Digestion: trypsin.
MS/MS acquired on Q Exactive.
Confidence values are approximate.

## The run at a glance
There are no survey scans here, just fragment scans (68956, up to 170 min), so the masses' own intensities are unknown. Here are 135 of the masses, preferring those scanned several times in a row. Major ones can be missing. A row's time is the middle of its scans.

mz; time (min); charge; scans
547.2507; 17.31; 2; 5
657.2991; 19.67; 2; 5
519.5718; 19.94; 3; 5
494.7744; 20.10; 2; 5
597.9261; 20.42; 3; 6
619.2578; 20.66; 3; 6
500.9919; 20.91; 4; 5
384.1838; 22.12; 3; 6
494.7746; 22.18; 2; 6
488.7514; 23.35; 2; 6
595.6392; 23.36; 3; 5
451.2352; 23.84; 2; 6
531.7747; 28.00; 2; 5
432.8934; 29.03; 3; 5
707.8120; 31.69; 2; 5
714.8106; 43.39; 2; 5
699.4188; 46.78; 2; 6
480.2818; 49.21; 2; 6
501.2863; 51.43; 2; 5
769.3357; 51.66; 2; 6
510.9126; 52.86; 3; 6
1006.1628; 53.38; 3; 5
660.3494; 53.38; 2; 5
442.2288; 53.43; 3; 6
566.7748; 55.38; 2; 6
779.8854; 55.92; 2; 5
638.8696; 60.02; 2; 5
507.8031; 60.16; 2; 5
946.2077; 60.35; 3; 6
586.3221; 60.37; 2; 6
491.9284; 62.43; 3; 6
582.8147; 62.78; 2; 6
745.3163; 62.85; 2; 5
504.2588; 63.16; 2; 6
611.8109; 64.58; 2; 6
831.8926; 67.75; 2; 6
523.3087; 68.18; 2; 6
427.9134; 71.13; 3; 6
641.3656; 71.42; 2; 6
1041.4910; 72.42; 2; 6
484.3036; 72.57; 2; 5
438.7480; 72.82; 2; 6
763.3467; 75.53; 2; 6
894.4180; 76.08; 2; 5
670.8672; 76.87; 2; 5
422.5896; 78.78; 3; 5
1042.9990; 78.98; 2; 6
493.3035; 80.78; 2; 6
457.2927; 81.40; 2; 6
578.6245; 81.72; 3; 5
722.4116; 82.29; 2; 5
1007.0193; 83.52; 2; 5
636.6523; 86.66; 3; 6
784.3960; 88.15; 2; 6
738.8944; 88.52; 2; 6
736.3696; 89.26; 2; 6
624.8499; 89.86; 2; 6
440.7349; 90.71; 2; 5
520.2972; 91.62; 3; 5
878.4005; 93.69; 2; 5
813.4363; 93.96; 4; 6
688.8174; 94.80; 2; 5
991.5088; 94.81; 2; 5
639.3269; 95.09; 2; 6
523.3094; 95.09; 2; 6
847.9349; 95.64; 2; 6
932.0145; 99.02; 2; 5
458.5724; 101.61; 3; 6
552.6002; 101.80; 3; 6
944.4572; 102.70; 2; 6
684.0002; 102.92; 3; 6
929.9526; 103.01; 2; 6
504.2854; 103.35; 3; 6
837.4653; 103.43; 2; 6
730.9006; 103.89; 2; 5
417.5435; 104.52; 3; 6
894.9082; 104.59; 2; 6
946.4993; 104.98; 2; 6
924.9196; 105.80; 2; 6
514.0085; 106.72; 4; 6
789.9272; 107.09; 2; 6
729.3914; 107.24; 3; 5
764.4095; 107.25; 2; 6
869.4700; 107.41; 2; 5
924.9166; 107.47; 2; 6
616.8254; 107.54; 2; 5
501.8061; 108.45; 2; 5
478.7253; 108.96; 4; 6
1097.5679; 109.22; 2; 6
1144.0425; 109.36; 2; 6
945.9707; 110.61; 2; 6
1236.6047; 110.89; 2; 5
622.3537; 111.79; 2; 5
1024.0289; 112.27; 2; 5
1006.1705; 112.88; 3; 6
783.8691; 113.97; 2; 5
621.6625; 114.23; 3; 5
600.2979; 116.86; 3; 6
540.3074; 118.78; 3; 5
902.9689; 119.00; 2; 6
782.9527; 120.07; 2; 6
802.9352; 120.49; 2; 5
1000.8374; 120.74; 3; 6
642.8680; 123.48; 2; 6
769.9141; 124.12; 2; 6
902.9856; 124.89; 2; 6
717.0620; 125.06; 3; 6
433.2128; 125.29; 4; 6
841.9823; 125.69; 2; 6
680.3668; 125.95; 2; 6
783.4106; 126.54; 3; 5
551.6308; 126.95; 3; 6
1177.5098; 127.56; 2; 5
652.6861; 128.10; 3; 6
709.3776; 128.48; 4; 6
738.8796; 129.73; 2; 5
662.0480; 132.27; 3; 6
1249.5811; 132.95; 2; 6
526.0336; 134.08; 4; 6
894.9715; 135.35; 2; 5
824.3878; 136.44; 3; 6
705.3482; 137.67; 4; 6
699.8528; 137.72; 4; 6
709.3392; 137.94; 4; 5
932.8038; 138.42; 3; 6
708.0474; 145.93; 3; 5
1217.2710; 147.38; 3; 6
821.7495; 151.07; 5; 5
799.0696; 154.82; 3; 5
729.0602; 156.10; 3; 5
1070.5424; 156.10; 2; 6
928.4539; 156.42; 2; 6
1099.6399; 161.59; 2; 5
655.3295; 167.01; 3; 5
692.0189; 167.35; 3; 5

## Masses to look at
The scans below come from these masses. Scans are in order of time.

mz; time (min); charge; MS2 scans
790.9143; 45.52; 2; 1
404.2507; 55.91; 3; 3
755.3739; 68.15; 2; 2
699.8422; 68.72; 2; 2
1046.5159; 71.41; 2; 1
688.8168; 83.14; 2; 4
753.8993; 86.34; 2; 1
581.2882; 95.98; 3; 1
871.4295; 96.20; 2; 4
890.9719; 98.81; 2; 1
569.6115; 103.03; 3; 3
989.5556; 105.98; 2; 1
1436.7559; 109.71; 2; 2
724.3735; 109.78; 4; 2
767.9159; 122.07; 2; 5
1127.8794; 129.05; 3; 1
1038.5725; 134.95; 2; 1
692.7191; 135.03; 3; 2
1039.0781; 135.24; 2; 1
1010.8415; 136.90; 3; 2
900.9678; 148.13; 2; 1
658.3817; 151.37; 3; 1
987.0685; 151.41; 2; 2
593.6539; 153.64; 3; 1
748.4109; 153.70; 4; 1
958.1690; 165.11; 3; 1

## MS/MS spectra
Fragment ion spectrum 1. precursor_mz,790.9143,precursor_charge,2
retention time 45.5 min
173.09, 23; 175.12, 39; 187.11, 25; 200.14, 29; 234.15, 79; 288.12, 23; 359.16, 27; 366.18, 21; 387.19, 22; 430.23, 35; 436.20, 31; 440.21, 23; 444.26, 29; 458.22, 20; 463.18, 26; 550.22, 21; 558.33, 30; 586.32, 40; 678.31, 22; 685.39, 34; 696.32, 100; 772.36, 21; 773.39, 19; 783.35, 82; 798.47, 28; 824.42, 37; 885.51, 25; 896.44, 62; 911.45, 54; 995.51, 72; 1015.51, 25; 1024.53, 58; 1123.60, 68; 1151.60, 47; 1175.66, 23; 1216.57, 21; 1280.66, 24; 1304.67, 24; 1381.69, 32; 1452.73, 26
Call: KATEGVVISPYSDSK
P(correct): 99%
Matched peaks:
173.09, 23 [internal-AT]; 175.12, 39 [unassigned]; 187.11, 25 [unassigned]; 200.14, 29 [b2]; 234.15, 79 [y2]; 288.12, 23 [internal-TEG]; 359.16, 27 [internal-ATEG]; 366.18, 21 [unassigned]; 387.19, 22 [internal-TEGV]; 430.23, 35 [b4]; 436.20, 31 [y4]; 440.21, 23 [y8-NH3++]; 444.26, 29 [unassigned]; 458.22, 20 [unassigned]; 463.18, 26 [internal-PYSD]; 550.22, 21 [internal-PYSDS]; 558.33, 30 [a6]; 586.32, 40 [b6]; 678.31, 22 [y6-H2O]; 685.39, 34 [b7]; 696.32, 100 [y6]; 772.36, 21 [unassigned]; 773.39, 19 [unassigned]; 783.35, 82 [y7]; 798.47, 28 [b8]; 824.42, 37 [unassigned]; 885.51, 25 [b9]; 896.44, 62 [y8]; 911.45, 54 [unassigned]; 995.51, 72 [y9]; 1015.51, 25 [unassigned]; 1024.53, 58 [unassigned]; 1123.60, 68 [unassigned]; 1151.60, 47 [y11]; 1175.66, 23 [unassigned]; 1216.57, 21 [unassigned]; 1280.66, 24 [unassigned]; 1304.67, 24 [unassigned]; 1381.69, 32 [y13]; 1452.73, 26 [y14]

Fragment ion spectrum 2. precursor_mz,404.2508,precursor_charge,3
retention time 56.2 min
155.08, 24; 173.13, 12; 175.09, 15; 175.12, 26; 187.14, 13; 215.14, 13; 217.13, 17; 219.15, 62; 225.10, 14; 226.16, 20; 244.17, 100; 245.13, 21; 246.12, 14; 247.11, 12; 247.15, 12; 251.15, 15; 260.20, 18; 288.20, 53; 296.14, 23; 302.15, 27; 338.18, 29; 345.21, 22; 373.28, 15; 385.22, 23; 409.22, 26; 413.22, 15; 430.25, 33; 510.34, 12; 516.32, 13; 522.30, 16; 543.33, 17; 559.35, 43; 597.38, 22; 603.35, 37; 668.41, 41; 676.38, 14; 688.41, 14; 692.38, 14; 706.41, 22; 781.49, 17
Call: KGPFIAAH[Oxidation]LLK
P(correct): 25%
Runners-up: EKSRLSHLIK (prob. 5%)
Matched peaks, taking the likeliest candidate:
155.08, 24 [unassigned]; 173.13, 12 [unassigned]; 175.09, 15 [unassigned]; 175.12, 26 [unassigned]; 187.14, 13 [y3++]; 215.14, 13 [unassigned]; 217.13, 17 [unassigned]; 219.15, 62 [unassigned]; 225.10, 14 [unassigned]; 226.16, 20 [unassigned]; 244.17, 100 [unassigned]; 245.13, 21 [unassigned]; 246.12, 14 [unassigned]; 247.11, 12 [unassigned]; 247.15, 12 [unassigned]; 251.15, 15 [unassigned]; 260.20, 18 [y2]; 288.20, 53 [unassigned]; 296.14, 23 [unassigned]; 302.15, 27 [unassigned]; 338.18, 29 [unassigned]; 345.21, 22 [unassigned]; 373.28, 15 [y3]; 385.22, 23 [unassigned]; 409.22, 26 [unassigned]; 413.22, 15 [b4-NH3]; 430.25, 33 [b4]; 510.34, 12 [unassigned]; 516.32, 13 [unassigned]; 522.30, 16 [unassigned]; 543.33, 17 [b5]; 559.35, 43 [unassigned]; 597.38, 22 [y5]; 603.35, 37 [unassigned]; 668.41, 41 [y6]; 676.38, 14 [unassigned]; 688.41, 14 [unassigned]; 692.38, 14 [unassigned]; 706.41, 22 [unassigned]; 781.49, 17 [y7]

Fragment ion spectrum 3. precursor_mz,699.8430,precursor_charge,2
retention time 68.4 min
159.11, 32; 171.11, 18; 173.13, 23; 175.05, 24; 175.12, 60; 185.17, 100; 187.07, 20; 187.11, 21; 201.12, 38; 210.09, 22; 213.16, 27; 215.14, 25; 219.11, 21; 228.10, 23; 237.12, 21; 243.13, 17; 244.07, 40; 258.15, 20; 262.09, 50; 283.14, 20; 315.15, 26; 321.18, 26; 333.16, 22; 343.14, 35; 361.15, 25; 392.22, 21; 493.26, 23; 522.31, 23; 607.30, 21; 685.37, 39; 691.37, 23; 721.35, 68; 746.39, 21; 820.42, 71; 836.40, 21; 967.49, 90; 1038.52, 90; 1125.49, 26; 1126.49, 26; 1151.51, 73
Call: ACSVAFVNNTASSK
P(correct): 99%
Matched peaks:
159.11, 32 [internal-SV-CO]; 171.11, 18 [internal-VA]; 173.13, 23 [unassigned]; 175.05, 24 [b2]; 175.12, 60 [unassigned]; 185.17, 100 [unassigned]; 187.07, 20 [unassigned]; 187.11, 21 [internal-SV]; 201.12, 38 [unassigned]; 210.09, 22 [unassigned]; 213.16, 27 [unassigned]; 215.14, 25 [unassigned]; 219.11, 21 [internal-AF]; 228.10, 23 [unassigned]; 237.12, 21 [unassigned]; 243.13, 17 [unassigned]; 244.07, 40 [b3-H2O]; 258.15, 20 [internal-SVA]; 262.09, 50 [b3]; 283.14, 20 [unassigned]; 315.15, 26 [unassigned]; 321.18, 26 [y3]; 333.16, 22 [a4]; 343.14, 35 [b4-H2O]; 361.15, 25 [b4]; 392.22, 21 [y4]; 493.26, 23 [y5]; 522.31, 23 [unassigned]; 607.30, 21 [y6]; 685.37, 39 [unassigned]; 691.37, 23 [unassigned]; 721.35, 68 [y7]; 746.39, 21 [unassigned]; 820.42, 71 [y8]; 836.40, 21 [unassigned]; 967.49, 90 [y9]; 1038.52, 90 [y10]; 1125.49, 26 [unassigned]; 1126.49, 26 [unassigned]; 1151.51, 73 [unassigned]

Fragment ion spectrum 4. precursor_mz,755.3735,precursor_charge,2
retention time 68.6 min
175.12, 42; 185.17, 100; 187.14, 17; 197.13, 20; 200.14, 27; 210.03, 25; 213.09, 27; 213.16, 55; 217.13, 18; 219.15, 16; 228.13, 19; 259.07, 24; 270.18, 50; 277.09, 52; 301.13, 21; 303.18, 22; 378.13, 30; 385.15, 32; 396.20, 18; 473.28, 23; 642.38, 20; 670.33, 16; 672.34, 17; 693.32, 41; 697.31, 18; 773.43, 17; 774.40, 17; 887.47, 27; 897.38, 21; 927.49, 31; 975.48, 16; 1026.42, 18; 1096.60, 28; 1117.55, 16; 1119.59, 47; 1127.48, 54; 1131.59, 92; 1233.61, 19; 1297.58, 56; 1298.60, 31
Call: M[Oxidation]ETPFNSNVGIAGR via the M+1 peak
P(correct): 99%
Matched peaks:
175.12, 42 [y1]; 185.17, 100 [unassigned]; 187.14, 17 [unassigned]; 197.13, 20 [unassigned]; 200.14, 27 [unassigned]; 210.03, 25 [unassigned]; 213.09, 27 [b2-CH4SO]; 213.16, 55 [unassigned]; 217.13, 18 [unassigned]; 219.15, 16 [unassigned]; 228.13, 19 [unassigned]; 259.07, 24 [b2-H2O]; 270.18, 50 [internal-VGI]; 277.09, 52 [b2]; 301.13, 21 [unassigned]; 303.18, 22 [y3]; 378.13, 30 [b3]; 385.15, 32 [unassigned]; 396.20, 18 [unassigned]; 473.28, 23 [y5]; 642.38, 20 [unassigned]; 670.33, 16 [unassigned]; 672.34, 17 [y13-H2O++]; 693.32, 41 [unassigned]; 697.31, 18 [unassigned]; 773.43, 17 [y8]; 774.40, 17 [unassigned]; 887.47, 27 [y9]; 897.38, 21 [unassigned]; 927.49, 31 [unassigned]; 975.48, 16 [unassigned]; 1026.42, 18 [unassigned]; 1096.60, 28 [unassigned]; 1117.55, 16 [unassigned]; 1119.59, 47 [unassigned]; 1127.48, 54 [unassigned]; 1131.59, 92 [y11]; 1233.61, 19 [unassigned]; 1297.58, 56 [unassigned]; 1298.60, 31 [unassigned]

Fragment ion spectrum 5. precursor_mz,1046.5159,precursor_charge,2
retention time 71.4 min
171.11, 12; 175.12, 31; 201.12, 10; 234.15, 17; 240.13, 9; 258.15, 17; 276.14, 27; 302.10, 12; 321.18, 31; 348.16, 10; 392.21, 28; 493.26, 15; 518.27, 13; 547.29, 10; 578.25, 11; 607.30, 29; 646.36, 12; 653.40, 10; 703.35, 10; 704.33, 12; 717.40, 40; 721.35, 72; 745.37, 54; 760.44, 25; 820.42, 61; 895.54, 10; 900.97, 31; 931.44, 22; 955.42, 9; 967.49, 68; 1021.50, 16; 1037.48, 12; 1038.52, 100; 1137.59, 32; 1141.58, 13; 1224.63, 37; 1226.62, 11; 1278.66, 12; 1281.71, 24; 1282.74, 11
Compared with scan 3, the neutral mass is about 693.35 Da heavier. The peaks in common include that scan's y3, y4, y5, y6, y7, y8, y9 and y10. Moved by the same mass: scan 3's b3 to 955.42 (b9 here).
Call: AVSIM[Oxidation]KAC[Trioxidation]SVAFVNNTASSK
P(correct): 90%
Matched peaks:
171.11, 12 [b2]; 175.12, 31 [unassigned]; 201.12, 10 [internal-SI]; 234.15, 17 [y2]; 240.13, 9 [b3-H2O]; 258.15, 17 [b3]; 276.14, 27 [internal-M[Oxidation]K]; 302.10, 12 [unassigned]; 321.18, 31 [y3]; 348.16, 10 [internal-SIM[Oxidation]]; 392.21, 28 [y4]; 493.26, 15 [y5]; 518.27, 13 [b5]; 547.29, 10 [unassigned]; 578.25, 11 [unassigned]; 607.30, 29 [y6]; 646.36, 12 [b6]; 653.40, 10 [b7-CH4SO]; 703.35, 10 [y7-H2O]; 704.33, 12 [y7-NH3]; 717.40, 40 [b7]; 721.35, 72 [y7]; 745.37, 54 [unassigned]; 760.44, 25 [unassigned]; 820.42, 61 [y8]; 895.54, 10 [unassigned]; 900.97, 31 [unassigned]; 931.44, 22 [unassigned]; 955.42, 9 [b9]; 967.49, 68 [y9]; 1021.50, 16 [y10-NH3]; 1037.48, 12 [unassigned]; 1038.52, 100 [y10]; 1137.59, 32 [y11]; 1141.58, 13 [unassigned]; 1224.63, 37 [y12]; 1226.62, 11 [unassigned]; 1278.66, 12 [unassigned]; 1281.71, 24 [unassigned]; 1282.74, 11 [unassigned]

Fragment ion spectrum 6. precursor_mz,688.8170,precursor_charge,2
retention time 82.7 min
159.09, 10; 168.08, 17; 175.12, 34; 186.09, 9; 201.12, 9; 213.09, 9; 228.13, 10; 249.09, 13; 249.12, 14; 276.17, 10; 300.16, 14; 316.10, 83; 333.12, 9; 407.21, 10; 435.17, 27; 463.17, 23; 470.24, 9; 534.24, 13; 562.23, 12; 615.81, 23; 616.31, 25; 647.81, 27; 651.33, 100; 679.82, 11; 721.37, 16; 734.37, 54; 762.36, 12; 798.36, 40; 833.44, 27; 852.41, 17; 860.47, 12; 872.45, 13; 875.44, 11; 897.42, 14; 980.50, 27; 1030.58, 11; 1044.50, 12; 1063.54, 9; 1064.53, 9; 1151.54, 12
Call: QGM[Oxidation]FVM[Oxidation]PFMTR
P(correct): 99%
Matched peaks:
159.09, 10 [unassigned]; 168.08, 17 [b2-H2O]; 175.12, 34 [y1]; 186.09, 9 [b2]; 201.12, 9 [unassigned]; 213.09, 9 [unassigned]; 228.13, 10 [unassigned]; 249.09, 13 [unassigned]; 249.12, 14 [unassigned]; 276.17, 10 [y2]; 300.16, 14 [unassigned]; 316.10, 83 [b3-NH3]; 333.12, 9 [b3]; 407.21, 10 [y3]; 435.17, 27 [unassigned]; 463.17, 23 [b4-NH3]; 470.24, 9 [unassigned]; 534.24, 13 [unassigned]; 562.23, 12 [b5-NH3]; 615.81, 23 [unassigned]; 616.31, 25 [unassigned]; 647.81, 27 [unassigned]; 651.33, 100 [y5]; 679.82, 11 [unassigned]; 721.37, 16 [unassigned]; 734.37, 54 [y6-CH4SO]; 762.36, 12 [unassigned]; 798.36, 40 [y6]; 833.44, 27 [y7-CH4SO]; 852.41, 17 [unassigned]; 860.47, 12 [unassigned]; 872.45, 13 [unassigned]; 875.44, 11 [unassigned]; 897.42, 14 [unassigned]; 980.50, 27 [y8-CH4SO]; 1030.58, 11 [unassigned]; 1044.50, 12 [y8]; 1063.54, 9 [unassigned]; 1064.53, 9 [unassigned]; 1151.54, 12 [unassigned]

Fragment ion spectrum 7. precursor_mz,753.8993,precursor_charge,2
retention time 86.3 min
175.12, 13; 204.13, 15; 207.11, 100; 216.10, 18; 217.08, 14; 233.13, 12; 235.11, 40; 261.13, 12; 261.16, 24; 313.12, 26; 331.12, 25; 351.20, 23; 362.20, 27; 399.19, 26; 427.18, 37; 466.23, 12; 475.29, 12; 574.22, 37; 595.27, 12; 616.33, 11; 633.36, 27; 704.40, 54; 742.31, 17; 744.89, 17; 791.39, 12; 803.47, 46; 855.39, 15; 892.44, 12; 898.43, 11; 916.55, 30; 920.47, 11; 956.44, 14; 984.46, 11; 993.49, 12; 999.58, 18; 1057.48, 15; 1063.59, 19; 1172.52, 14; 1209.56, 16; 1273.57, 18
Call: QSDIM[Oxidation]IVAGTLTNK
P(correct): 99%
Matched peaks:
175.12, 13 [unassigned]; 204.13, 15 [unassigned]; 207.11, 100 [unassigned]; 216.10, 18 [b2]; 217.08, 14 [unassigned]; 233.13, 12 [internal-IM[Oxidation]-CO]; 235.11, 40 [unassigned]; 261.13, 12 [internal-IM[Oxidation]]; 261.16, 24 [y2]; 313.12, 26 [b3-H2O]; 331.12, 25 [b3]; 351.20, 23 [unassigned]; 362.20, 27 [y3]; 399.19, 26 [unassigned]; 427.18, 37 [b4-NH3]; 466.23, 12 [unassigned]; 475.29, 12 [y4]; 574.22, 37 [b5-NH3]; 595.27, 12 [unassigned]; 616.33, 11 [y6-NH3]; 633.36, 27 [y6]; 704.40, 54 [y7]; 742.31, 17 [unassigned]; 744.89, 17 [p-H2O++]; 791.39, 12 [unassigned]; 803.47, 46 [y8]; 855.39, 15 [unassigned]; 892.44, 12 [unassigned]; 898.43, 11 [unassigned]; 916.55, 30 [y9]; 920.47, 11 [unassigned]; 956.44, 14 [unassigned]; 984.46, 11 [unassigned]; 993.49, 12 [unassigned]; 999.58, 18 [y10-CH4SO]; 1057.48, 15 [unassigned]; 1063.59, 19 [y10]; 1172.52, 14 [unassigned]; 1209.56, 16 [unassigned]; 1273.57, 18 [unassigned]

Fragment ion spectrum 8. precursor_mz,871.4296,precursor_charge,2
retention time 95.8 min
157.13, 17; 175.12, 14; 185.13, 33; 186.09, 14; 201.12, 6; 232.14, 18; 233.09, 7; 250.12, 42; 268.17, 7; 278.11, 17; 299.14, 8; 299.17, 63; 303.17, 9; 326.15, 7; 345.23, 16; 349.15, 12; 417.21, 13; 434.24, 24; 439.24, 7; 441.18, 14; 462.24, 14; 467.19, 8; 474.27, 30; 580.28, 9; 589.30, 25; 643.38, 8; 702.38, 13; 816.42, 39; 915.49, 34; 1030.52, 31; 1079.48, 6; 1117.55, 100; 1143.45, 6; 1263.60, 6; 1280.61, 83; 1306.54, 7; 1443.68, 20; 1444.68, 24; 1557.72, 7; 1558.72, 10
Call: LANYYSDVNIDEIGR
P(correct): 99%
Matched peaks:
157.13, 17 [a2]; 175.12, 14 [y1]; 185.13, 33 [b2]; 186.09, 14 [internal-AN]; 201.12, 6 [unassigned]; 232.14, 18 [y2]; 233.09, 7 [unassigned]; 250.12, 42 [internal-NY-CO]; 268.17, 7 [unassigned]; 278.11, 17 [internal-NY]; 299.14, 8 [unassigned]; 299.17, 63 [b3]; 303.17, 9 [unassigned]; 326.15, 7 [unassigned]; 345.23, 16 [y3]; 349.15, 12 [internal-ANY]; 417.21, 13 [unassigned]; 434.24, 24 [a4]; 439.24, 7 [unassigned]; 441.18, 14 [internal-NYY]; 462.24, 14 [b4]; 467.19, 8 [unassigned]; 474.27, 30 [y4]; 580.28, 9 [unassigned]; 589.30, 25 [y5]; 643.38, 8 [unassigned]; 702.38, 13 [y6]; 816.42, 39 [y7]; 915.49, 34 [y8]; 1030.52, 31 [y9]; 1079.48, 6 [unassigned]; 1117.55, 100 [y10]; 1143.45, 6 [unassigned]; 1263.60, 6 [unassigned]; 1280.61, 83 [y11]; 1306.54, 7 [unassigned]; 1443.68, 20 [y12]; 1444.68, 24 [y12 isotope]; 1557.72, 7 [y13]; 1558.72, 10 [y13 isotope]

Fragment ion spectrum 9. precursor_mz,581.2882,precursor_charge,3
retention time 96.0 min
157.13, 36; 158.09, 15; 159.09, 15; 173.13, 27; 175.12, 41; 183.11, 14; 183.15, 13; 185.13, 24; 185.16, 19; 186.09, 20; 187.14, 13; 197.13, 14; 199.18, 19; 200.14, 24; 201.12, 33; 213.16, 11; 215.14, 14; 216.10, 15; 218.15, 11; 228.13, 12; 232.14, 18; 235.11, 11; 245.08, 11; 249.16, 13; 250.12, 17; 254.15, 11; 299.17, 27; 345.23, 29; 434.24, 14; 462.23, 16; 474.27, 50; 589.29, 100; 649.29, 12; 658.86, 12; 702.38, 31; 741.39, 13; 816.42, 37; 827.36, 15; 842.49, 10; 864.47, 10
The same neutral mass as scan 8, in a different charge state and at about the same time. The peaks in common include that scan's b4, y1, y2, y3, y4, y5, y6 and y7.
Call: LANYYSDVNIDEIGR
P(correct): 99%
Matched peaks:
157.13, 36 [a2]; 158.09, 15 [y1-NH3]; 159.09, 15 [unassigned]; 173.13, 27 [unassigned]; 175.12, 41 [y1]; 183.11, 14 [unassigned]; 183.15, 13 [unassigned]; 185.13, 24 [b2]; 185.16, 19 [unassigned]; 186.09, 20 [internal-AN]; 187.14, 13 [unassigned]; 197.13, 14 [unassigned]; 199.18, 19 [unassigned]; 200.14, 24 [internal-NI-CO]; 201.12, 33 [unassigned]; 213.16, 11 [unassigned]; 215.14, 14 [unassigned]; 216.10, 15 [unassigned]; 218.15, 11 [unassigned]; 228.13, 12 [internal-NI]; 232.14, 18 [y2]; 235.11, 11 [unassigned]; 245.08, 11 [internal-DE]; 249.16, 13 [unassigned]; 250.12, 17 [unassigned]; 254.15, 11 [unassigned]; 299.17, 27 [b3]; 345.23, 29 [y3]; 434.24, 14 [a4]; 462.23, 16 [b4]; 474.27, 50 [y4]; 589.29, 100 [y5]; 649.29, 12 [unassigned]; 658.86, 12 [unassigned]; 702.38, 31 [y6]; 741.39, 13 [unassigned]; 816.42, 37 [y7]; 827.36, 15 [b7]; 842.49, 10 [unassigned]; 864.47, 10 [unassigned]

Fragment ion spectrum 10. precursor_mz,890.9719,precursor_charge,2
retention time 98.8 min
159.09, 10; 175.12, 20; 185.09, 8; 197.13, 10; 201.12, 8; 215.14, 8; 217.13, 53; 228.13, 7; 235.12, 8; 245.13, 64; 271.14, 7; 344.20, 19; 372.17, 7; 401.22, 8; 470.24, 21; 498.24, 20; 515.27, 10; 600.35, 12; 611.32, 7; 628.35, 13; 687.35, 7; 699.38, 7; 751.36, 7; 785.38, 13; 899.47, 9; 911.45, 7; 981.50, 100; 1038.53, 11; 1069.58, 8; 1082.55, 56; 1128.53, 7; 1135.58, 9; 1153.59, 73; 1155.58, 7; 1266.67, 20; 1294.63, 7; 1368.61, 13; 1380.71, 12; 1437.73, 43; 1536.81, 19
Call: PFVGNLATPVSTSSFTR
P(correct): 99%
Matched peaks:
159.09, 10 [unassigned]; 175.12, 20 [y1]; 185.09, 8 [unassigned]; 197.13, 10 [internal-PV]; 201.12, 8 [unassigned]; 215.14, 8 [unassigned]; 217.13, 53 [a2]; 228.13, 7 [internal-NL]; 235.12, 8 [unassigned]; 245.13, 64 [b2]; 271.14, 7 [internal-VGN]; 344.20, 19 [b3]; 372.17, 7 [unassigned]; 401.22, 8 [b4]; 470.24, 21 [unassigned]; 498.24, 20 [b5-NH3]; 515.27, 10 [b5]; 600.35, 12 [a6]; 611.32, 7 [b6-NH3]; 628.35, 13 [b6]; 687.35, 7 [unassigned]; 699.38, 7 [b7]; 751.36, 7 [unassigned]; 785.38, 13 [y7]; 899.47, 9 [unassigned]; 911.45, 7 [unassigned]; 981.50, 100 [y9]; 1038.53, 11 [unassigned]; 1069.58, 8 [unassigned]; 1082.55, 56 [y10]; 1128.53, 7 [unassigned]; 1135.58, 9 [y11-H2O]; 1153.59, 73 [y11]; 1155.58, 7 [unassigned]; 1266.67, 20 [y12]; 1294.63, 7 [unassigned]; 1368.61, 13 [unassigned]; 1380.71, 12 [y13]; 1437.73, 43 [y14]; 1536.81, 19 [y15]

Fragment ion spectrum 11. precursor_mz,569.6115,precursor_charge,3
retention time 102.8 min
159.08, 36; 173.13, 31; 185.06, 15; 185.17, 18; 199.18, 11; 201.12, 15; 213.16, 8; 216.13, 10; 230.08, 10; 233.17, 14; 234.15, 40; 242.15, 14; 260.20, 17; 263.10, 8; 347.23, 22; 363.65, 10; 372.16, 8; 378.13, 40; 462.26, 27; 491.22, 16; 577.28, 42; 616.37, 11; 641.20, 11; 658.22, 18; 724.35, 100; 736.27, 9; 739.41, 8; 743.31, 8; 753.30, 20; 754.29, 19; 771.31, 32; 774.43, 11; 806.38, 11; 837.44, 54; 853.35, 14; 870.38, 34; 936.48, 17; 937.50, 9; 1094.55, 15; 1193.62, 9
Call: DNGM[Oxidation]H[Oxidation]ALVIFDDLSK
P(correct): 70%
Matched peaks:
159.08, 36 [unassigned]; 173.13, 31 [internal-LS-CO]; 185.06, 15 [unassigned]; 185.17, 18 [internal-LV-CO]; 199.18, 11 [unassigned]; 201.12, 15 [internal-LS]; 213.16, 8 [internal-LV]; 216.13, 10 [y2-H2O]; 230.08, 10 [b2]; 233.17, 14 [unassigned]; 234.15, 40 [y2]; 242.15, 14 [unassigned]; 260.20, 17 [unassigned]; 263.10, 8 [internal-FD]; 347.23, 22 [y3]; 363.65, 10 [unassigned]; 372.16, 8 [unassigned]; 378.13, 40 [internal-FDD]; 462.26, 27 [y4]; 491.22, 16 [internal-IFDD]; 577.28, 42 [y5]; 616.37, 11 [unassigned]; 641.20, 11 [b6-NH3]; 658.22, 18 [b6]; 724.35, 100 [y6]; 736.27, 9 [unassigned]; 739.41, 8 [unassigned]; 743.31, 8 [a7]; 753.30, 20 [b7-H2O]; 754.29, 19 [b7-NH3]; 771.31, 32 [b7]; 774.43, 11 [unassigned]; 806.38, 11 [b8-CH4SO]; 837.44, 54 [y7]; 853.35, 14 [b8-NH3]; 870.38, 34 [b8]; 936.48, 17 [unassigned]; 937.50, 9 [unassigned]; 1094.55, 15 [unassigned]; 1193.62, 9 [unassigned]

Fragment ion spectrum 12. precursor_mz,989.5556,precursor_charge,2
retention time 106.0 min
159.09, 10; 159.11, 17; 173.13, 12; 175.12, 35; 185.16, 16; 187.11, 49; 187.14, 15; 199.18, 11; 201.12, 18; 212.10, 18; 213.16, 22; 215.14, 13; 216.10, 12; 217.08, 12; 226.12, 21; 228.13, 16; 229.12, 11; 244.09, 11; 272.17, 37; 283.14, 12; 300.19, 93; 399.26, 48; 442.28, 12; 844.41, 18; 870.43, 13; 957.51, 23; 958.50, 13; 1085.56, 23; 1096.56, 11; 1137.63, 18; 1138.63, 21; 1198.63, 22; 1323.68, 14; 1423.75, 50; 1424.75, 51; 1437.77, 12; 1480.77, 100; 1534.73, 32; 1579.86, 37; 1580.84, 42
Call: SVIVVGPQLQLNQC[Carbamidomethyl]GLPR
P(correct): 99%
Matched peaks:
159.09, 10 [unassigned]; 159.11, 17 [a2]; 173.13, 12 [unassigned]; 175.12, 35 [y1]; 185.16, 16 [internal-VI-CO]; 187.11, 49 [b2]; 187.14, 15 [unassigned]; 199.18, 11 [unassigned]; 201.12, 18 [unassigned]; 212.10, 18 [unassigned]; 213.16, 22 [internal-VI]; 215.14, 13 [unassigned]; 216.10, 12 [unassigned]; 217.08, 12 [unassigned]; 226.12, 21 [internal-PQ]; 228.13, 16 [internal-LN]; 229.12, 11 [unassigned]; 244.09, 11 [unassigned]; 272.17, 37 [y2]; 283.14, 12 [internal-GPQ]; 300.19, 93 [b3]; 399.26, 48 [b4]; 442.28, 12 [y4]; 844.41, 18 [y7]; 870.43, 13 [unassigned]; 957.51, 23 [unassigned]; 958.50, 13 [unassigned]; 1085.56, 23 [y9]; 1096.56, 11 [unassigned]; 1137.63, 18 [unassigned]; 1138.63, 21 [unassigned]; 1198.63, 22 [y10]; 1323.68, 14 [unassigned]; 1423.75, 50 [y12]; 1424.75, 51 [y12 isotope]; 1437.77, 12 [unassigned]; 1480.77, 100 [y13]; 1534.73, 32 [unassigned]; 1579.86, 37 [y14]; 1580.84, 42 [unassigned]

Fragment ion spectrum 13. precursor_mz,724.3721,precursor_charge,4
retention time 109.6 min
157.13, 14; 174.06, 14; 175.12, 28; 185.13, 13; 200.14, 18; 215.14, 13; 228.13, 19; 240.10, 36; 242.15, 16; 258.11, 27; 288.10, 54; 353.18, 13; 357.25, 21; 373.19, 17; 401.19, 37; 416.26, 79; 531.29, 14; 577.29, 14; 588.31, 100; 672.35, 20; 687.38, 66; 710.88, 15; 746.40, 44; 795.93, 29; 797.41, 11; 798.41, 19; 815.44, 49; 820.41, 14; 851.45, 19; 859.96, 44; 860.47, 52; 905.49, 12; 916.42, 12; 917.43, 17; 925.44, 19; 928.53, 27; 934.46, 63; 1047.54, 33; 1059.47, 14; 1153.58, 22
Call: no confident match

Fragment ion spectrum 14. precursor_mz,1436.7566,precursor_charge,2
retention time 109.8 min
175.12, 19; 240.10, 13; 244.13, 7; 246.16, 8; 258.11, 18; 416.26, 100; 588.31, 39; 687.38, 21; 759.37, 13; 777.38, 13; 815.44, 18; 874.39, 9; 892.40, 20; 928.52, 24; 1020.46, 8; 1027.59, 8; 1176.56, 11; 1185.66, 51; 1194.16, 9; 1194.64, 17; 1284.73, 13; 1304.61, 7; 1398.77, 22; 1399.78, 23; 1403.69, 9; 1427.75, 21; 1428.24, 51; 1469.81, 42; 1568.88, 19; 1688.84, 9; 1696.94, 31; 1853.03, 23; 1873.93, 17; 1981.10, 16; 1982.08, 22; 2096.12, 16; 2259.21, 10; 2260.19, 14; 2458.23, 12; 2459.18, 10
Call: EQIDKYDQGVQVANVGTVLQVGDGIAR
P(correct): 99%
Matched peaks:
175.12, 19 [y1]; 240.10, 13 [b2-H2O]; 244.13, 7 [internal-DK]; 246.16, 8 [y2]; 258.11, 18 [b2]; 416.26, 100 [y4]; 588.31, 39 [y6]; 687.38, 21 [y7]; 759.37, 13 [b6-H2O]; 777.38, 13 [b6]; 815.44, 18 [y8]; 874.39, 9 [b7-H2O]; 892.40, 20 [b7]; 928.52, 24 [y9]; 1020.46, 8 [b8]; 1027.59, 8 [y10]; 1176.56, 11 [b10]; 1185.66, 51 [y12]; 1194.16, 9 [unassigned]; 1194.64, 17 [unassigned]; 1284.73, 13 [y13]; 1304.61, 7 [b11]; 1398.77, 22 [y14]; 1399.78, 23 [y14 isotope]; 1403.69, 9 [b12]; 1427.75, 21 [p-H2O++]; 1428.24, 51 [p-NH3++]; 1469.81, 42 [y15]; 1568.88, 19 [y16]; 1688.84, 9 [unassigned]; 1696.94, 31 [y17]; 1853.03, 23 [y19]; 1873.93, 17 [unassigned]; 1981.10, 16 [y20]; 1982.08, 22 [unassigned]; 2096.12, 16 [y21]; 2259.21, 10 [unassigned]; 2260.19, 14 [unassigned]; 2458.23, 12 [unassigned]; 2459.18, 10 [unassigned]

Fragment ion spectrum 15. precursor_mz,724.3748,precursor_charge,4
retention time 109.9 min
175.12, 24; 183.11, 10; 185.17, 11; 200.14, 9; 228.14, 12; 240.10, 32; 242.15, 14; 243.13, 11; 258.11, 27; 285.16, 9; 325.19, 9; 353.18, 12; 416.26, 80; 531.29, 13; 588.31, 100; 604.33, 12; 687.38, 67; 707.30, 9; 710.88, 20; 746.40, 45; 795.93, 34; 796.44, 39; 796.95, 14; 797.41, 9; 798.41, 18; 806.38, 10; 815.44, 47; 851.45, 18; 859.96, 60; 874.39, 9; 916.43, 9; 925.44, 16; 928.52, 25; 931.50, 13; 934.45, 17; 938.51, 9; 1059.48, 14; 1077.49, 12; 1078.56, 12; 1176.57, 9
Call: unassigned

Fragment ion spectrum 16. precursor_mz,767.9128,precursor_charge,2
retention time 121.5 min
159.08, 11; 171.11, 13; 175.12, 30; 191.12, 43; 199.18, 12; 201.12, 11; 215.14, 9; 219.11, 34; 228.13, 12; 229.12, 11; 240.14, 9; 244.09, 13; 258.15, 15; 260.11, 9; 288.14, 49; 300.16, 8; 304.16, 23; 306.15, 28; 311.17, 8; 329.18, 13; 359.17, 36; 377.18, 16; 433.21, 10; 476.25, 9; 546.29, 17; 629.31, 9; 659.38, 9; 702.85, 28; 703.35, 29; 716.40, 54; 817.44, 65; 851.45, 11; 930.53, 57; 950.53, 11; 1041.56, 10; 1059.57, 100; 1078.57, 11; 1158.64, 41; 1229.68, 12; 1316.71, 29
Call: AFSAVELTGIIEER
P(correct): 99%
Matched peaks:
159.08, 11 [internal-SA]; 171.11, 13 [internal-AV]; 175.12, 30 [y1]; 191.12, 43 [a2]; 199.18, 12 [unassigned]; 201.12, 11 [internal-VE-CO]; 215.14, 9 [internal-LT]; 219.11, 34 [b2]; 228.13, 12 [unassigned]; 229.12, 11 [internal-VE]; 240.14, 9 [internal-SAV-H2O]; 244.09, 13 [unassigned]; 258.15, 15 [internal-SAV]; 260.11, 9 [unassigned]; 288.14, 49 [b3-H2O]; 300.16, 8 [internal-AVE]; 304.16, 23 [y2]; 306.15, 28 [b3]; 311.17, 8 [unassigned]; 329.18, 13 [unassigned]; 359.17, 36 [b4-H2O]; 377.18, 16 [b4]; 433.21, 10 [y3]; 476.25, 9 [b5]; 546.29, 17 [y4]; 629.31, 9 [unassigned]; 659.38, 9 [y5]; 702.85, 28 [unassigned]; 703.35, 29 [unassigned]; 716.40, 54 [y6]; 817.44, 65 [y7]; 851.45, 11 [unassigned]; 930.53, 57 [y8]; 950.53, 11 [unassigned]; 1041.56, 10 [y9-H2O]; 1059.57, 100 [y9]; 1078.57, 11 [unassigned]; 1158.64, 41 [y10]; 1229.68, 12 [y11]; 1316.71, 29 [y12]

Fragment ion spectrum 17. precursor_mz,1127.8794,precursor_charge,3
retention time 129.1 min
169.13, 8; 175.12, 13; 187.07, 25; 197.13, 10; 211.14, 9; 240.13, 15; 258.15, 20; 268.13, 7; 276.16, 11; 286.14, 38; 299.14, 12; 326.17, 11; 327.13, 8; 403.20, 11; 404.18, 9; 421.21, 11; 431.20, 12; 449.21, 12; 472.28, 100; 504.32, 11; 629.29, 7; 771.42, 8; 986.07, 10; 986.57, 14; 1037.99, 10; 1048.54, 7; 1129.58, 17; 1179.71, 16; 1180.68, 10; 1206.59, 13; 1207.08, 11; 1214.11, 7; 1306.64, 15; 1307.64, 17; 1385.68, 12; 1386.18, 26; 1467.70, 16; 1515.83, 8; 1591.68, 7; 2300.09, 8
Call: EGVFYGQC[Carbamidomethyl]SEIC[Carbamidomethyl]GINHGFM[Oxidation]PIVVEAVPVEK
P(correct): 50%
Runners-up: EGVFYGQC[Carbamidomethyl]SEIC[Carbamidomethyl]GINH[Oxidation]GFMPIVVEAVPVEK (prob. 5%); EGVYFGQC[Carbamidomethyl]SEIC[Carbamidomethyl]GINHGFM[Oxidation]PIVVEAVPVEK (prob. 5%)
Matched peaks, taking the likeliest candidate:
169.13, 8 [unassigned]; 175.12, 13 [unassigned]; 187.07, 25 [b2]; 197.13, 10 [unassigned]; 211.14, 9 [unassigned]; 240.13, 15 [unassigned]; 258.15, 20 [a3]; 268.13, 7 [b3-H2O]; 276.16, 11 [y2]; 286.14, 38 [b3]; 299.14, 12 [unassigned]; 326.17, 11 [internal-PVE]; 327.13, 8 [unassigned]; 403.20, 11 [unassigned]; 404.18, 9 [unassigned]; 421.21, 11 [unassigned]; 431.20, 12 [unassigned]; 449.21, 12 [unassigned]; 472.28, 100 [y4]; 504.32, 11 [unassigned]; 629.29, 7 [unassigned]; 771.42, 8 [y7]; 986.07, 10 [unassigned]; 986.57, 14 [unassigned]; 1037.99, 10 [unassigned]; 1048.54, 7 [unassigned]; 1129.58, 17 [unassigned]; 1179.71, 16 [y11]; 1180.68, 10 [unassigned]; 1206.59, 13 [unassigned]; 1207.08, 11 [unassigned]; 1214.11, 7 [unassigned]; 1306.64, 15 [unassigned]; 1307.64, 17 [unassigned]; 1385.68, 12 [unassigned]; 1386.18, 26 [unassigned]; 1467.70, 16 [unassigned]; 1515.83, 8 [unassigned]; 1591.68, 7 [unassigned]; 2300.09, 8 [unassigned]

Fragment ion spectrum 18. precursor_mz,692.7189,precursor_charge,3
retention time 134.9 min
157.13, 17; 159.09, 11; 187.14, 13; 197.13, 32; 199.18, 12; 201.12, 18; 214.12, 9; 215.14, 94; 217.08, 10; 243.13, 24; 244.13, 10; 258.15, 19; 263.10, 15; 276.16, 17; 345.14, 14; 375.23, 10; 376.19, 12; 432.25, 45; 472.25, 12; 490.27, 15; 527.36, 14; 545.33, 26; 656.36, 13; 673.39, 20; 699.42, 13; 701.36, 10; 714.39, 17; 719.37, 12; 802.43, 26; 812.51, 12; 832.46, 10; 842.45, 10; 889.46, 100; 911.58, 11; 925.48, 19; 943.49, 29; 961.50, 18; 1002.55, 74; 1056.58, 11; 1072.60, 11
Call: EIFDKVQTIISEQLGVEK
P(correct): 99%
Matched peaks:
157.13, 17 [unassigned]; 159.09, 11 [unassigned]; 187.14, 13 [unassigned]; 197.13, 32 [unassigned]; 199.18, 12 [unassigned]; 201.12, 18 [internal-IS]; 214.12, 9 [unassigned]; 215.14, 94 [a2]; 217.08, 10 [internal-SE]; 243.13, 24 [b2]; 244.13, 10 [internal-DK]; 258.15, 19 [y2-H2O]; 263.10, 15 [internal-FD]; 276.16, 17 [y2]; 345.14, 14 [internal-SEQ]; 375.23, 10 [y3]; 376.19, 12 [internal-IFD]; 432.25, 45 [y4]; 472.25, 12 [b8-H2O++]; 490.27, 15 [internal-FDKV]; 527.36, 14 [unassigned]; 545.33, 26 [y5]; 656.36, 13 [y6-NH3]; 673.39, 20 [y6]; 699.42, 13 [unassigned]; 701.36, 10 [unassigned]; 714.39, 17 [b6-H2O]; 719.37, 12 [unassigned]; 802.43, 26 [y7]; 812.51, 12 [unassigned]; 832.46, 10 [unassigned]; 842.45, 10 [b7-H2O]; 889.46, 100 [y8]; 911.58, 11 [unassigned]; 925.48, 19 [unassigned]; 943.49, 29 [b8-H2O]; 961.50, 18 [b8]; 1002.55, 74 [y9]; 1056.58, 11 [b9-H2O]; 1072.60, 11 [unassigned]

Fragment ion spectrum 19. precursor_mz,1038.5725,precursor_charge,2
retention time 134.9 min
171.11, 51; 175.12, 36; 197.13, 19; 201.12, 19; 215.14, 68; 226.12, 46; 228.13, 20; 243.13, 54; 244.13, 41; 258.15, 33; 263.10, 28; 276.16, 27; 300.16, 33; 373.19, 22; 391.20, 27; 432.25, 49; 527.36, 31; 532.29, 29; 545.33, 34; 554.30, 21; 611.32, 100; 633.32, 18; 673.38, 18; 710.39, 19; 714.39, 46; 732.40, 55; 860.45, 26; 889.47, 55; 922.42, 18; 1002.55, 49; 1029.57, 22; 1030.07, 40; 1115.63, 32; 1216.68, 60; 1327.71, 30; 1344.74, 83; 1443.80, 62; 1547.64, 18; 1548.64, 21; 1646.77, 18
The same neutral mass as scan 18, in a different charge state and at about the same time. Shared peaks include scan 18's b2, y2, y4, y5, y6, y8 and y9.
Call: EIFDKVQTIISEQLGVEK
P(correct): 99%
Matched peaks:
171.11, 51 [internal-LG]; 175.12, 36 [unassigned]; 197.13, 19 [unassigned]; 201.12, 19 [internal-IS]; 215.14, 68 [a2]; 226.12, 46 [unassigned]; 228.13, 20 [internal-VQ]; 243.13, 54 [b2]; 244.13, 41 [internal-DK]; 258.15, 33 [y2-H2O]; 263.10, 28 [internal-FD]; 276.16, 27 [y2]; 300.16, 33 [unassigned]; 373.19, 22 [unassigned]; 391.20, 27 [internal-FDK]; 432.25, 49 [y4]; 527.36, 31 [unassigned]; 532.29, 29 [unassigned]; 545.33, 34 [y5]; 554.30, 21 [unassigned]; 611.32, 100 [unassigned]; 633.32, 18 [b5]; 673.38, 18 [y6]; 710.39, 19 [unassigned]; 714.39, 46 [b6-H2O]; 732.40, 55 [b6]; 860.45, 26 [b7]; 889.47, 55 [y8]; 922.42, 18 [unassigned]; 1002.55, 49 [y9]; 1029.57, 22 [p-H2O++]; 1030.07, 40 [p-NH3++]; 1115.63, 32 [y10]; 1216.68, 60 [y11]; 1327.71, 30 [y12-NH3]; 1344.74, 83 [y12]; 1443.80, 62 [y13]; 1547.64, 18 [unassigned]; 1548.64, 21 [unassigned]; 1646.77, 18 [unassigned]

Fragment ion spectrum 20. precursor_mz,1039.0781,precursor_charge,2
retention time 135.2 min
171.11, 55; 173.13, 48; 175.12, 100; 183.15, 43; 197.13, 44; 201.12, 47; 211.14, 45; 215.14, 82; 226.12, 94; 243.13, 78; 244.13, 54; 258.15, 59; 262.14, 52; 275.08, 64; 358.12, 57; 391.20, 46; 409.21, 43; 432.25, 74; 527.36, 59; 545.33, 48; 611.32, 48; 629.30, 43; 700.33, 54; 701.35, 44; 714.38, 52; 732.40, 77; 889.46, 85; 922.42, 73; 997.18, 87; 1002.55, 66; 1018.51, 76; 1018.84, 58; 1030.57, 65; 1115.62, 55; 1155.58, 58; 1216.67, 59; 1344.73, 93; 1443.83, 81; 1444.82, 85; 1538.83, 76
Call: EIFDKVQTIISEQLGVEK via the M+1 peak
P(correct): 99%
Matched peaks:
171.11, 55 [unassigned]; 173.13, 48 [unassigned]; 175.12, 100 [unassigned]; 183.15, 43 [unassigned]; 197.13, 44 [unassigned]; 201.12, 47 [unassigned]; 211.14, 45 [unassigned]; 215.14, 82 [a2]; 226.12, 94 [unassigned]; 243.13, 78 [b2]; 244.13, 54 [unassigned]; 258.15, 59 [y2-H2O]; 262.14, 52 [unassigned]; 275.08, 64 [unassigned]; 358.12, 57 [unassigned]; 391.20, 46 [internal-FDK]; 409.21, 43 [unassigned]; 432.25, 74 [y4]; 527.36, 59 [unassigned]; 545.33, 48 [y5]; 611.32, 48 [unassigned]; 629.30, 43 [unassigned]; 700.33, 54 [unassigned]; 701.35, 44 [unassigned]; 714.38, 52 [b6-H2O]; 732.40, 77 [b6]; 889.46, 85 [y8]; 922.42, 73 [unassigned]; 997.18, 87 [unassigned]; 1002.55, 66 [y9]; 1018.51, 76 [unassigned]; 1018.84, 58 [unassigned]; 1030.57, 65 [unassigned]; 1115.62, 55 [y10]; 1155.58, 58 [unassigned]; 1216.67, 59 [y11]; 1344.73, 93 [y12]; 1443.83, 81 [y13]; 1444.82, 85 [y13 isotope]; 1538.83, 76 [unassigned]

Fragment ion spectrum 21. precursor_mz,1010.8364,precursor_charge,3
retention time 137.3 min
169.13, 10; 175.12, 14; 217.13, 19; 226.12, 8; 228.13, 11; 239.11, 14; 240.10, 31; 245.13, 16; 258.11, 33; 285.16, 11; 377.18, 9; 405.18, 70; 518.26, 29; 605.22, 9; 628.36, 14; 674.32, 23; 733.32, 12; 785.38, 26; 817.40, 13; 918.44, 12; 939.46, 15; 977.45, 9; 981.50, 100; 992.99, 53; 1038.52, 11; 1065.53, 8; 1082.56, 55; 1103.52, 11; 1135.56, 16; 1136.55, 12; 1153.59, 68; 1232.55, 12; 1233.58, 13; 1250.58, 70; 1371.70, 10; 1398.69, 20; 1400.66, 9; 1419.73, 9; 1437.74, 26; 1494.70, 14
Relative to scan 10, this peptide measures about 1249.56 Da heavier. Shared peaks include scan 10's y1, y7, y9, y10, y11 and y14. Shifted by that mass: scan 10's b2 to 1494.70 (b12 here).
Call: [Acetyl]-SQFIKPYNDDPFVGNLATPVSTSSFTR
P(correct): 90%
Matched peaks:
169.13, 10 [unassigned]; 175.12, 14 [y1]; 217.13, 19 [internal-PF-CO]; 226.12, 8 [unassigned]; 228.13, 11 [internal-NL]; 239.11, 14 [unassigned]; 240.10, 31 [b2-H2O]; 245.13, 16 [internal-PF]; 258.11, 33 [b2]; 285.16, 11 [internal-GNL]; 377.18, 9 [a3]; 405.18, 70 [b3]; 518.26, 29 [b4]; 605.22, 9 [internal-PYNDD]; 628.36, 14 [unassigned]; 674.32, 23 [b11++]; 733.32, 12 [unassigned]; 785.38, 26 [y7]; 817.40, 13 [unassigned]; 918.44, 12 [unassigned]; 939.46, 15 [b16++]; 977.45, 9 [unassigned]; 981.50, 100 [y9]; 992.99, 53 [unassigned]; 1038.52, 11 [unassigned]; 1065.53, 8 [y10-NH3]; 1082.56, 55 [y10]; 1103.52, 11 [unassigned]; 1135.56, 16 [unassigned]; 1136.55, 12 [y11-NH3]; 1153.59, 68 [y11]; 1232.55, 12 [unassigned]; 1233.58, 13 [unassigned]; 1250.58, 70 [b10]; 1371.70, 10 [unassigned]; 1398.69, 20 [unassigned]; 1400.66, 9 [unassigned]; 1419.73, 9 [y14-H2O]; 1437.74, 26 [y14]; 1494.70, 14 [b12]

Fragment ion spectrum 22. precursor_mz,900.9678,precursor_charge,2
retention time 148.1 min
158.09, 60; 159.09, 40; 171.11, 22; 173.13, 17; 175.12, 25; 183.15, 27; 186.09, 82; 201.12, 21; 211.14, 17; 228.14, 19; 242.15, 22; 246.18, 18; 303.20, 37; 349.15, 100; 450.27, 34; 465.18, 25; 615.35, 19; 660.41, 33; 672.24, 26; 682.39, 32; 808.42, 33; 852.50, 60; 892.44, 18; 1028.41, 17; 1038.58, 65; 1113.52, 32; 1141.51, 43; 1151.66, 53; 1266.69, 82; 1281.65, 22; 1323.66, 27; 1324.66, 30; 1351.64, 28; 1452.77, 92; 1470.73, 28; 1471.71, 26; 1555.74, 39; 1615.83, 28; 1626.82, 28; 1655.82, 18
Call: unknown

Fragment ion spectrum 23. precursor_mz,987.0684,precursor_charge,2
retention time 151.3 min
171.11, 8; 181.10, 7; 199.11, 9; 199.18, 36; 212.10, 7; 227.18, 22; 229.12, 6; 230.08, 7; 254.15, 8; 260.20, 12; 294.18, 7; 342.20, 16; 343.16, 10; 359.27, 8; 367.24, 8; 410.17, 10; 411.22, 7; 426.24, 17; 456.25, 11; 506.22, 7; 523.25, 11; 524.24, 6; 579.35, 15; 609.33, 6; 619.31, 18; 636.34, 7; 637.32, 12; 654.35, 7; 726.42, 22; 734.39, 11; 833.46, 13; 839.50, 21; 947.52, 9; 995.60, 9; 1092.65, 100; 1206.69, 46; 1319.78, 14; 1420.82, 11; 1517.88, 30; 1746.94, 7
Call: IIDNPTLNPGVIFGYVLK
P(correct): 99%
Matched peaks:
171.11, 8 [internal-PT-CO]; 181.10, 7 [internal-PT-H2O]; 199.11, 9 [internal-PT]; 199.18, 36 [a2]; 212.10, 7 [internal-NP]; 227.18, 22 [b2]; 229.12, 6 [internal-ID]; 230.08, 7 [internal-DN]; 254.15, 8 [internal-PGV]; 260.20, 12 [y2]; 294.18, 7 [unassigned]; 342.20, 16 [b3]; 343.16, 10 [internal-IDN]; 359.27, 8 [y3]; 367.24, 8 [internal-PGVI]; 410.17, 10 [unassigned]; 411.22, 7 [unassigned]; 426.24, 17 [internal-NPTL]; 456.25, 11 [b4]; 506.22, 7 [unassigned]; 523.25, 11 [unassigned]; 524.24, 6 [unassigned]; 579.35, 15 [y5]; 609.33, 6 [unassigned]; 619.31, 18 [unassigned]; 636.34, 7 [b6-H2O]; 637.32, 12 [b6-NH3]; 654.35, 7 [b6]; 726.42, 22 [y6]; 734.39, 11 [unassigned]; 833.46, 13 [unassigned]; 839.50, 21 [y7]; 947.52, 9 [unassigned]; 995.60, 9 [y9]; 1092.65, 100 [y10]; 1206.69, 46 [y11]; 1319.78, 14 [y12]; 1420.82, 11 [y13]; 1517.88, 30 [y14]; 1746.94, 7 [y16]

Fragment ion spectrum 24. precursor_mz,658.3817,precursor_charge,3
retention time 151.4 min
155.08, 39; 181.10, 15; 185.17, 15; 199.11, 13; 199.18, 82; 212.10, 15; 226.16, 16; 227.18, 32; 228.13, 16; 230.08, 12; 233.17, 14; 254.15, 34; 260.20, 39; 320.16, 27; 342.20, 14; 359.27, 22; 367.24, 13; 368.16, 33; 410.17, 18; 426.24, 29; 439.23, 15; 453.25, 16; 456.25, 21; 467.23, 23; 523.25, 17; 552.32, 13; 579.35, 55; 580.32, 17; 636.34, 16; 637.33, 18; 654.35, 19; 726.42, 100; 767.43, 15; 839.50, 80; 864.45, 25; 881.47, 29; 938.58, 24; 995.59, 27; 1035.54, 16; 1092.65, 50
The same neutral mass as scan 23, at another charge and at about the same time. Recurring here: that scan's b6, y2, y3, y5, y6, y7, y9 and y10.
Call: IIDNPTLNPGVIFGYVLK
P(correct): 99%
Matched peaks:
155.08, 39 [internal-PG]; 181.10, 15 [internal-PT-H2O]; 185.17, 15 [unassigned]; 199.11, 13 [internal-PT]; 199.18, 82 [a2]; 212.10, 15 [internal-NP]; 226.16, 16 [unassigned]; 227.18, 32 [b2]; 228.13, 16 [internal-LN]; 230.08, 12 [internal-DN]; 233.17, 14 [unassigned]; 254.15, 34 [internal-PGV]; 260.20, 39 [y2]; 320.16, 27 [internal-GYV]; 342.20, 14 [b3]; 359.27, 22 [y3]; 367.24, 13 [internal-PGVI]; 368.16, 33 [internal-FGY]; 410.17, 18 [unassigned]; 426.24, 29 [internal-NPTL]; 439.23, 15 [unassigned]; 453.25, 16 [unassigned]; 456.25, 21 [b4]; 467.23, 23 [internal-FGYV]; 523.25, 17 [unassigned]; 552.32, 13 [unassigned]; 579.35, 55 [y5]; 580.32, 17 [unassigned]; 636.34, 16 [b6-H2O]; 637.33, 18 [unassigned]; 654.35, 19 [b6]; 726.42, 100 [y6]; 767.43, 15 [b7]; 839.50, 80 [y7]; 864.45, 25 [b8-NH3]; 881.47, 29 [b8]; 938.58, 24 [y8]; 995.59, 27 [y9]; 1035.54, 16 [b10]; 1092.65, 50 [y10]

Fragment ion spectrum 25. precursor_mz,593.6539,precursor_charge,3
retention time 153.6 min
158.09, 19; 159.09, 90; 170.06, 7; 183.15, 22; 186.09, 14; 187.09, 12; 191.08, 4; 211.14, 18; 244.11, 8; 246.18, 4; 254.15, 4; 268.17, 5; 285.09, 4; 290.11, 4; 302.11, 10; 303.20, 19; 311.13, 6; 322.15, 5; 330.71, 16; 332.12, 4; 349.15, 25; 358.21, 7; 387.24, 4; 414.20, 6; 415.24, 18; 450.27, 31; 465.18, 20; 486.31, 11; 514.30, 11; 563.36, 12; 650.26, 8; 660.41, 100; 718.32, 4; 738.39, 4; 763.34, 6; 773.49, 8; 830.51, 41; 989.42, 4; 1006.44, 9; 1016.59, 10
Call: NAYWDLWGLPLFGVK
P(correct): 99%
Matched peaks:
158.09, 19 [a2]; 159.09, 90 [immonium W]; 170.06, 7 [unassigned]; 183.15, 22 [internal-LP-CO]; 186.09, 14 [b2]; 187.09, 12 [unassigned]; 191.08, 4 [unassigned]; 211.14, 18 [internal-LP]; 244.11, 8 [internal-WG]; 246.18, 4 [y2]; 254.15, 4 [unassigned]; 268.17, 5 [internal-GLP]; 285.09, 4 [unassigned]; 290.11, 4 [unassigned]; 302.11, 10 [internal-WD]; 303.20, 19 [y3]; 311.13, 6 [unassigned]; 322.15, 5 [unassigned]; 330.71, 16 [y6++]; 332.12, 4 [b3-NH3]; 349.15, 25 [b3]; 358.21, 7 [internal-PLF]; 387.24, 4 [unassigned]; 414.20, 6 [unassigned]; 415.24, 18 [unassigned]; 450.27, 31 [y4]; 465.18, 20 [internal-YWD]; 486.31, 11 [unassigned]; 514.30, 11 [internal-PLFGV]; 563.36, 12 [y5]; 650.26, 8 [b5]; 660.41, 100 [y6]; 718.32, 4 [unassigned]; 738.39, 4 [unassigned]; 763.34, 6 [b6]; 773.49, 8 [y7]; 830.51, 41 [y8]; 989.42, 4 [b8-NH3]; 1006.44, 9 [b8]; 1016.59, 10 [y9]

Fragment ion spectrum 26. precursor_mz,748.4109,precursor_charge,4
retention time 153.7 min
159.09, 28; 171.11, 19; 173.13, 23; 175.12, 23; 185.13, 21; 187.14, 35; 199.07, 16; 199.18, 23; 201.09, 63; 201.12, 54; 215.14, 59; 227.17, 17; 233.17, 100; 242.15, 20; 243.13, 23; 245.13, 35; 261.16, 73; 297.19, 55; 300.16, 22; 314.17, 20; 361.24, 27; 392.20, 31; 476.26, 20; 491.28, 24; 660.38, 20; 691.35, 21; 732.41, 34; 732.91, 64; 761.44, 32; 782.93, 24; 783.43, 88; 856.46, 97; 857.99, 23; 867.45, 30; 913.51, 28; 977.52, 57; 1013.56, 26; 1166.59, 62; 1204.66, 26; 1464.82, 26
Call: FLSQPFFVAEIFTGSPGK[Methyl]YVSLAETIK
P(correct): 35%
Matched peaks:
159.09, 28 [unassigned]; 171.11, 19 [unassigned]; 173.13, 23 [unassigned]; 175.12, 23 [unassigned]; 185.13, 21 [unassigned]; 187.14, 35 [unassigned]; 199.07, 16 [unassigned]; 199.18, 23 [unassigned]; 201.09, 63 [unassigned]; 201.12, 54 [unassigned]; 215.14, 59 [unassigned]; 227.17, 17 [unassigned]; 233.17, 100 [a2]; 242.15, 20 [unassigned]; 243.13, 23 [unassigned]; 245.13, 35 [unassigned]; 261.16, 73 [b2]; 297.19, 55 [internal-PGK[Methyl]]; 300.16, 22 [internal-VAE]; 314.17, 20 [internal-AEI]; 361.24, 27 [y3]; 392.20, 31 [internal-PFF]; 476.26, 20 [unassigned]; 491.28, 24 [unassigned]; 660.38, 20 [y12++]; 691.35, 21 [internal-PFFVAE]; 732.41, 34 [y14++]; 732.91, 64 [unassigned]; 761.44, 32 [y7]; 782.93, 24 [y15++]; 783.43, 88 [unassigned]; 856.46, 97 [y16++]; 857.99, 23 [unassigned]; 867.45, 30 [b7]; 913.51, 28 [unassigned]; 977.52, 57 [unassigned]; 1013.56, 26 [unassigned]; 1166.59, 62 [b10]; 1204.66, 26 [unassigned]; 1464.82, 26 [unassigned]

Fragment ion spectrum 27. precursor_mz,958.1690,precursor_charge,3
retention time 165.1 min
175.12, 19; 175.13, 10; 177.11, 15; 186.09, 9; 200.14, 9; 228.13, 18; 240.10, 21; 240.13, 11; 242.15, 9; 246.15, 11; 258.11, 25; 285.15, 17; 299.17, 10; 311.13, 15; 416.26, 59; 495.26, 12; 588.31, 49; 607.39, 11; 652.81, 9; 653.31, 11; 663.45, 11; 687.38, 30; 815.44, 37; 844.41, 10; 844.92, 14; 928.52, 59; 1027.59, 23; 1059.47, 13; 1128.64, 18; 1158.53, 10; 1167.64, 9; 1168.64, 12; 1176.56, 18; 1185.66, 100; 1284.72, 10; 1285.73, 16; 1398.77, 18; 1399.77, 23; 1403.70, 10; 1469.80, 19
Same neutral mass as scan 14, in a different charge state, but 55 min later. Recurring here: that scan's y7, y8, y9, y10, y12, y13, y14 and y15.
Call: EQIDKYDQGVQVANVGTVLQVGDGIAR
P(correct): 99%
Matched peaks:
175.12, 19 [y1]; 175.13, 10 [unassigned]; 177.11, 15 [unassigned]; 186.09, 9 [internal-QG]; 200.14, 9 [internal-VQ-CO]; 228.13, 18 [internal-VQ]; 240.10, 21 [b2-H2O]; 240.13, 11 [unassigned]; 242.15, 9 [internal-QI]; 246.15, 11 [y2]; 258.11, 25 [b2]; 285.15, 17 [internal-QGV]; 299.17, 10 [internal-QVA]; 311.13, 15 [unassigned]; 416.26, 59 [y4]; 495.26, 12 [unassigned]; 588.31, 49 [y6]; 607.39, 11 [unassigned]; 652.81, 9 [b11++]; 653.31, 11 [b11++ isotope]; 663.45, 11 [unassigned]; 687.38, 30 [y7]; 815.44, 37 [y8]; 844.41, 10 [b15++]; 844.92, 14 [b15++ isotope]; 928.52, 59 [y9]; 1027.59, 23 [y10]; 1059.47, 13 [b9-H2O]; 1128.64, 18 [y11]; 1158.53, 10 [b10-H2O]; 1167.64, 9 [y12-H2O]; 1168.64, 12 [y12-NH3]; 1176.56, 18 [b10]; 1185.66, 100 [y12]; 1284.72, 10 [y13]; 1285.73, 16 [unassigned]; 1398.77, 18 [y14]; 1399.77, 23 [y14 isotope]; 1403.70, 10 [unassigned]; 1469.80, 19 [y15]

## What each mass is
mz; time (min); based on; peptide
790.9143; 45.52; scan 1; KATEGVVISPYSDSK
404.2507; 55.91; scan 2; KGPFIAAH[Oxidation]LLK (only a guess)
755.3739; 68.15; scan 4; M[Oxidation]ETPFNSNVGIAGR via the M+1 peak
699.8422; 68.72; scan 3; ACSVAFVNNTASSK
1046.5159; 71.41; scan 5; AVSIM[Oxidation]KAC[Trioxidation]SVAFVNNTASSK
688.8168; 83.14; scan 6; QGM[Oxidation]FVM[Oxidation]PFMTR
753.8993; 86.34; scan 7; QSDIM[Oxidation]IVAGTLTNK
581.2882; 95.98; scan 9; LANYYSDVNIDEIGR
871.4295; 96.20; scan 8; LANYYSDVNIDEIGR
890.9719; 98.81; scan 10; PFVGNLATPVSTSSFTR
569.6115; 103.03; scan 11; DNGM[Oxidation]H[Oxidation]ALVIFDDLSK (uncertain)
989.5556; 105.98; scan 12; SVIVVGPQLQLNQC[Carbamidomethyl]GLPR
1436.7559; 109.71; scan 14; EQIDKYDQGVQVANVGTVLQVGDGIAR
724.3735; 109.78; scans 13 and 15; unassigned
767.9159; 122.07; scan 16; AFSAVELTGIIEER
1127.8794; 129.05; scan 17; EGVFYGQC[Carbamidomethyl]SEIC[Carbamidomethyl]GINHGFM[Oxidation]PIVVEAVPVEK (only a guess)
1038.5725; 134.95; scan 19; EIFDKVQTIISEQLGVEK
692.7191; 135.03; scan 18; EIFDKVQTIISEQLGVEK
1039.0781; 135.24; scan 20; EIFDKVQTIISEQLGVEK via the M+1 peak
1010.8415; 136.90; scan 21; [Acetyl]-SQFIKPYNDDPFVGNLATPVSTSSFTR
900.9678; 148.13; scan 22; unassigned
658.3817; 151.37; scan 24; IIDNPTLNPGVIFGYVLK
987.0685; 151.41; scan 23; IIDNPTLNPGVIFGYVLK
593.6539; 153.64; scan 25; NAYWDLWGLPLFGVK
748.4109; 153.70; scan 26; FLSQPFFVAEIFTGSPGK[Methyl]YVSLAETIK (only a guess)
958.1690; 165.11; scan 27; EQIDKYDQGVQVANVGTVLQVGDGIAR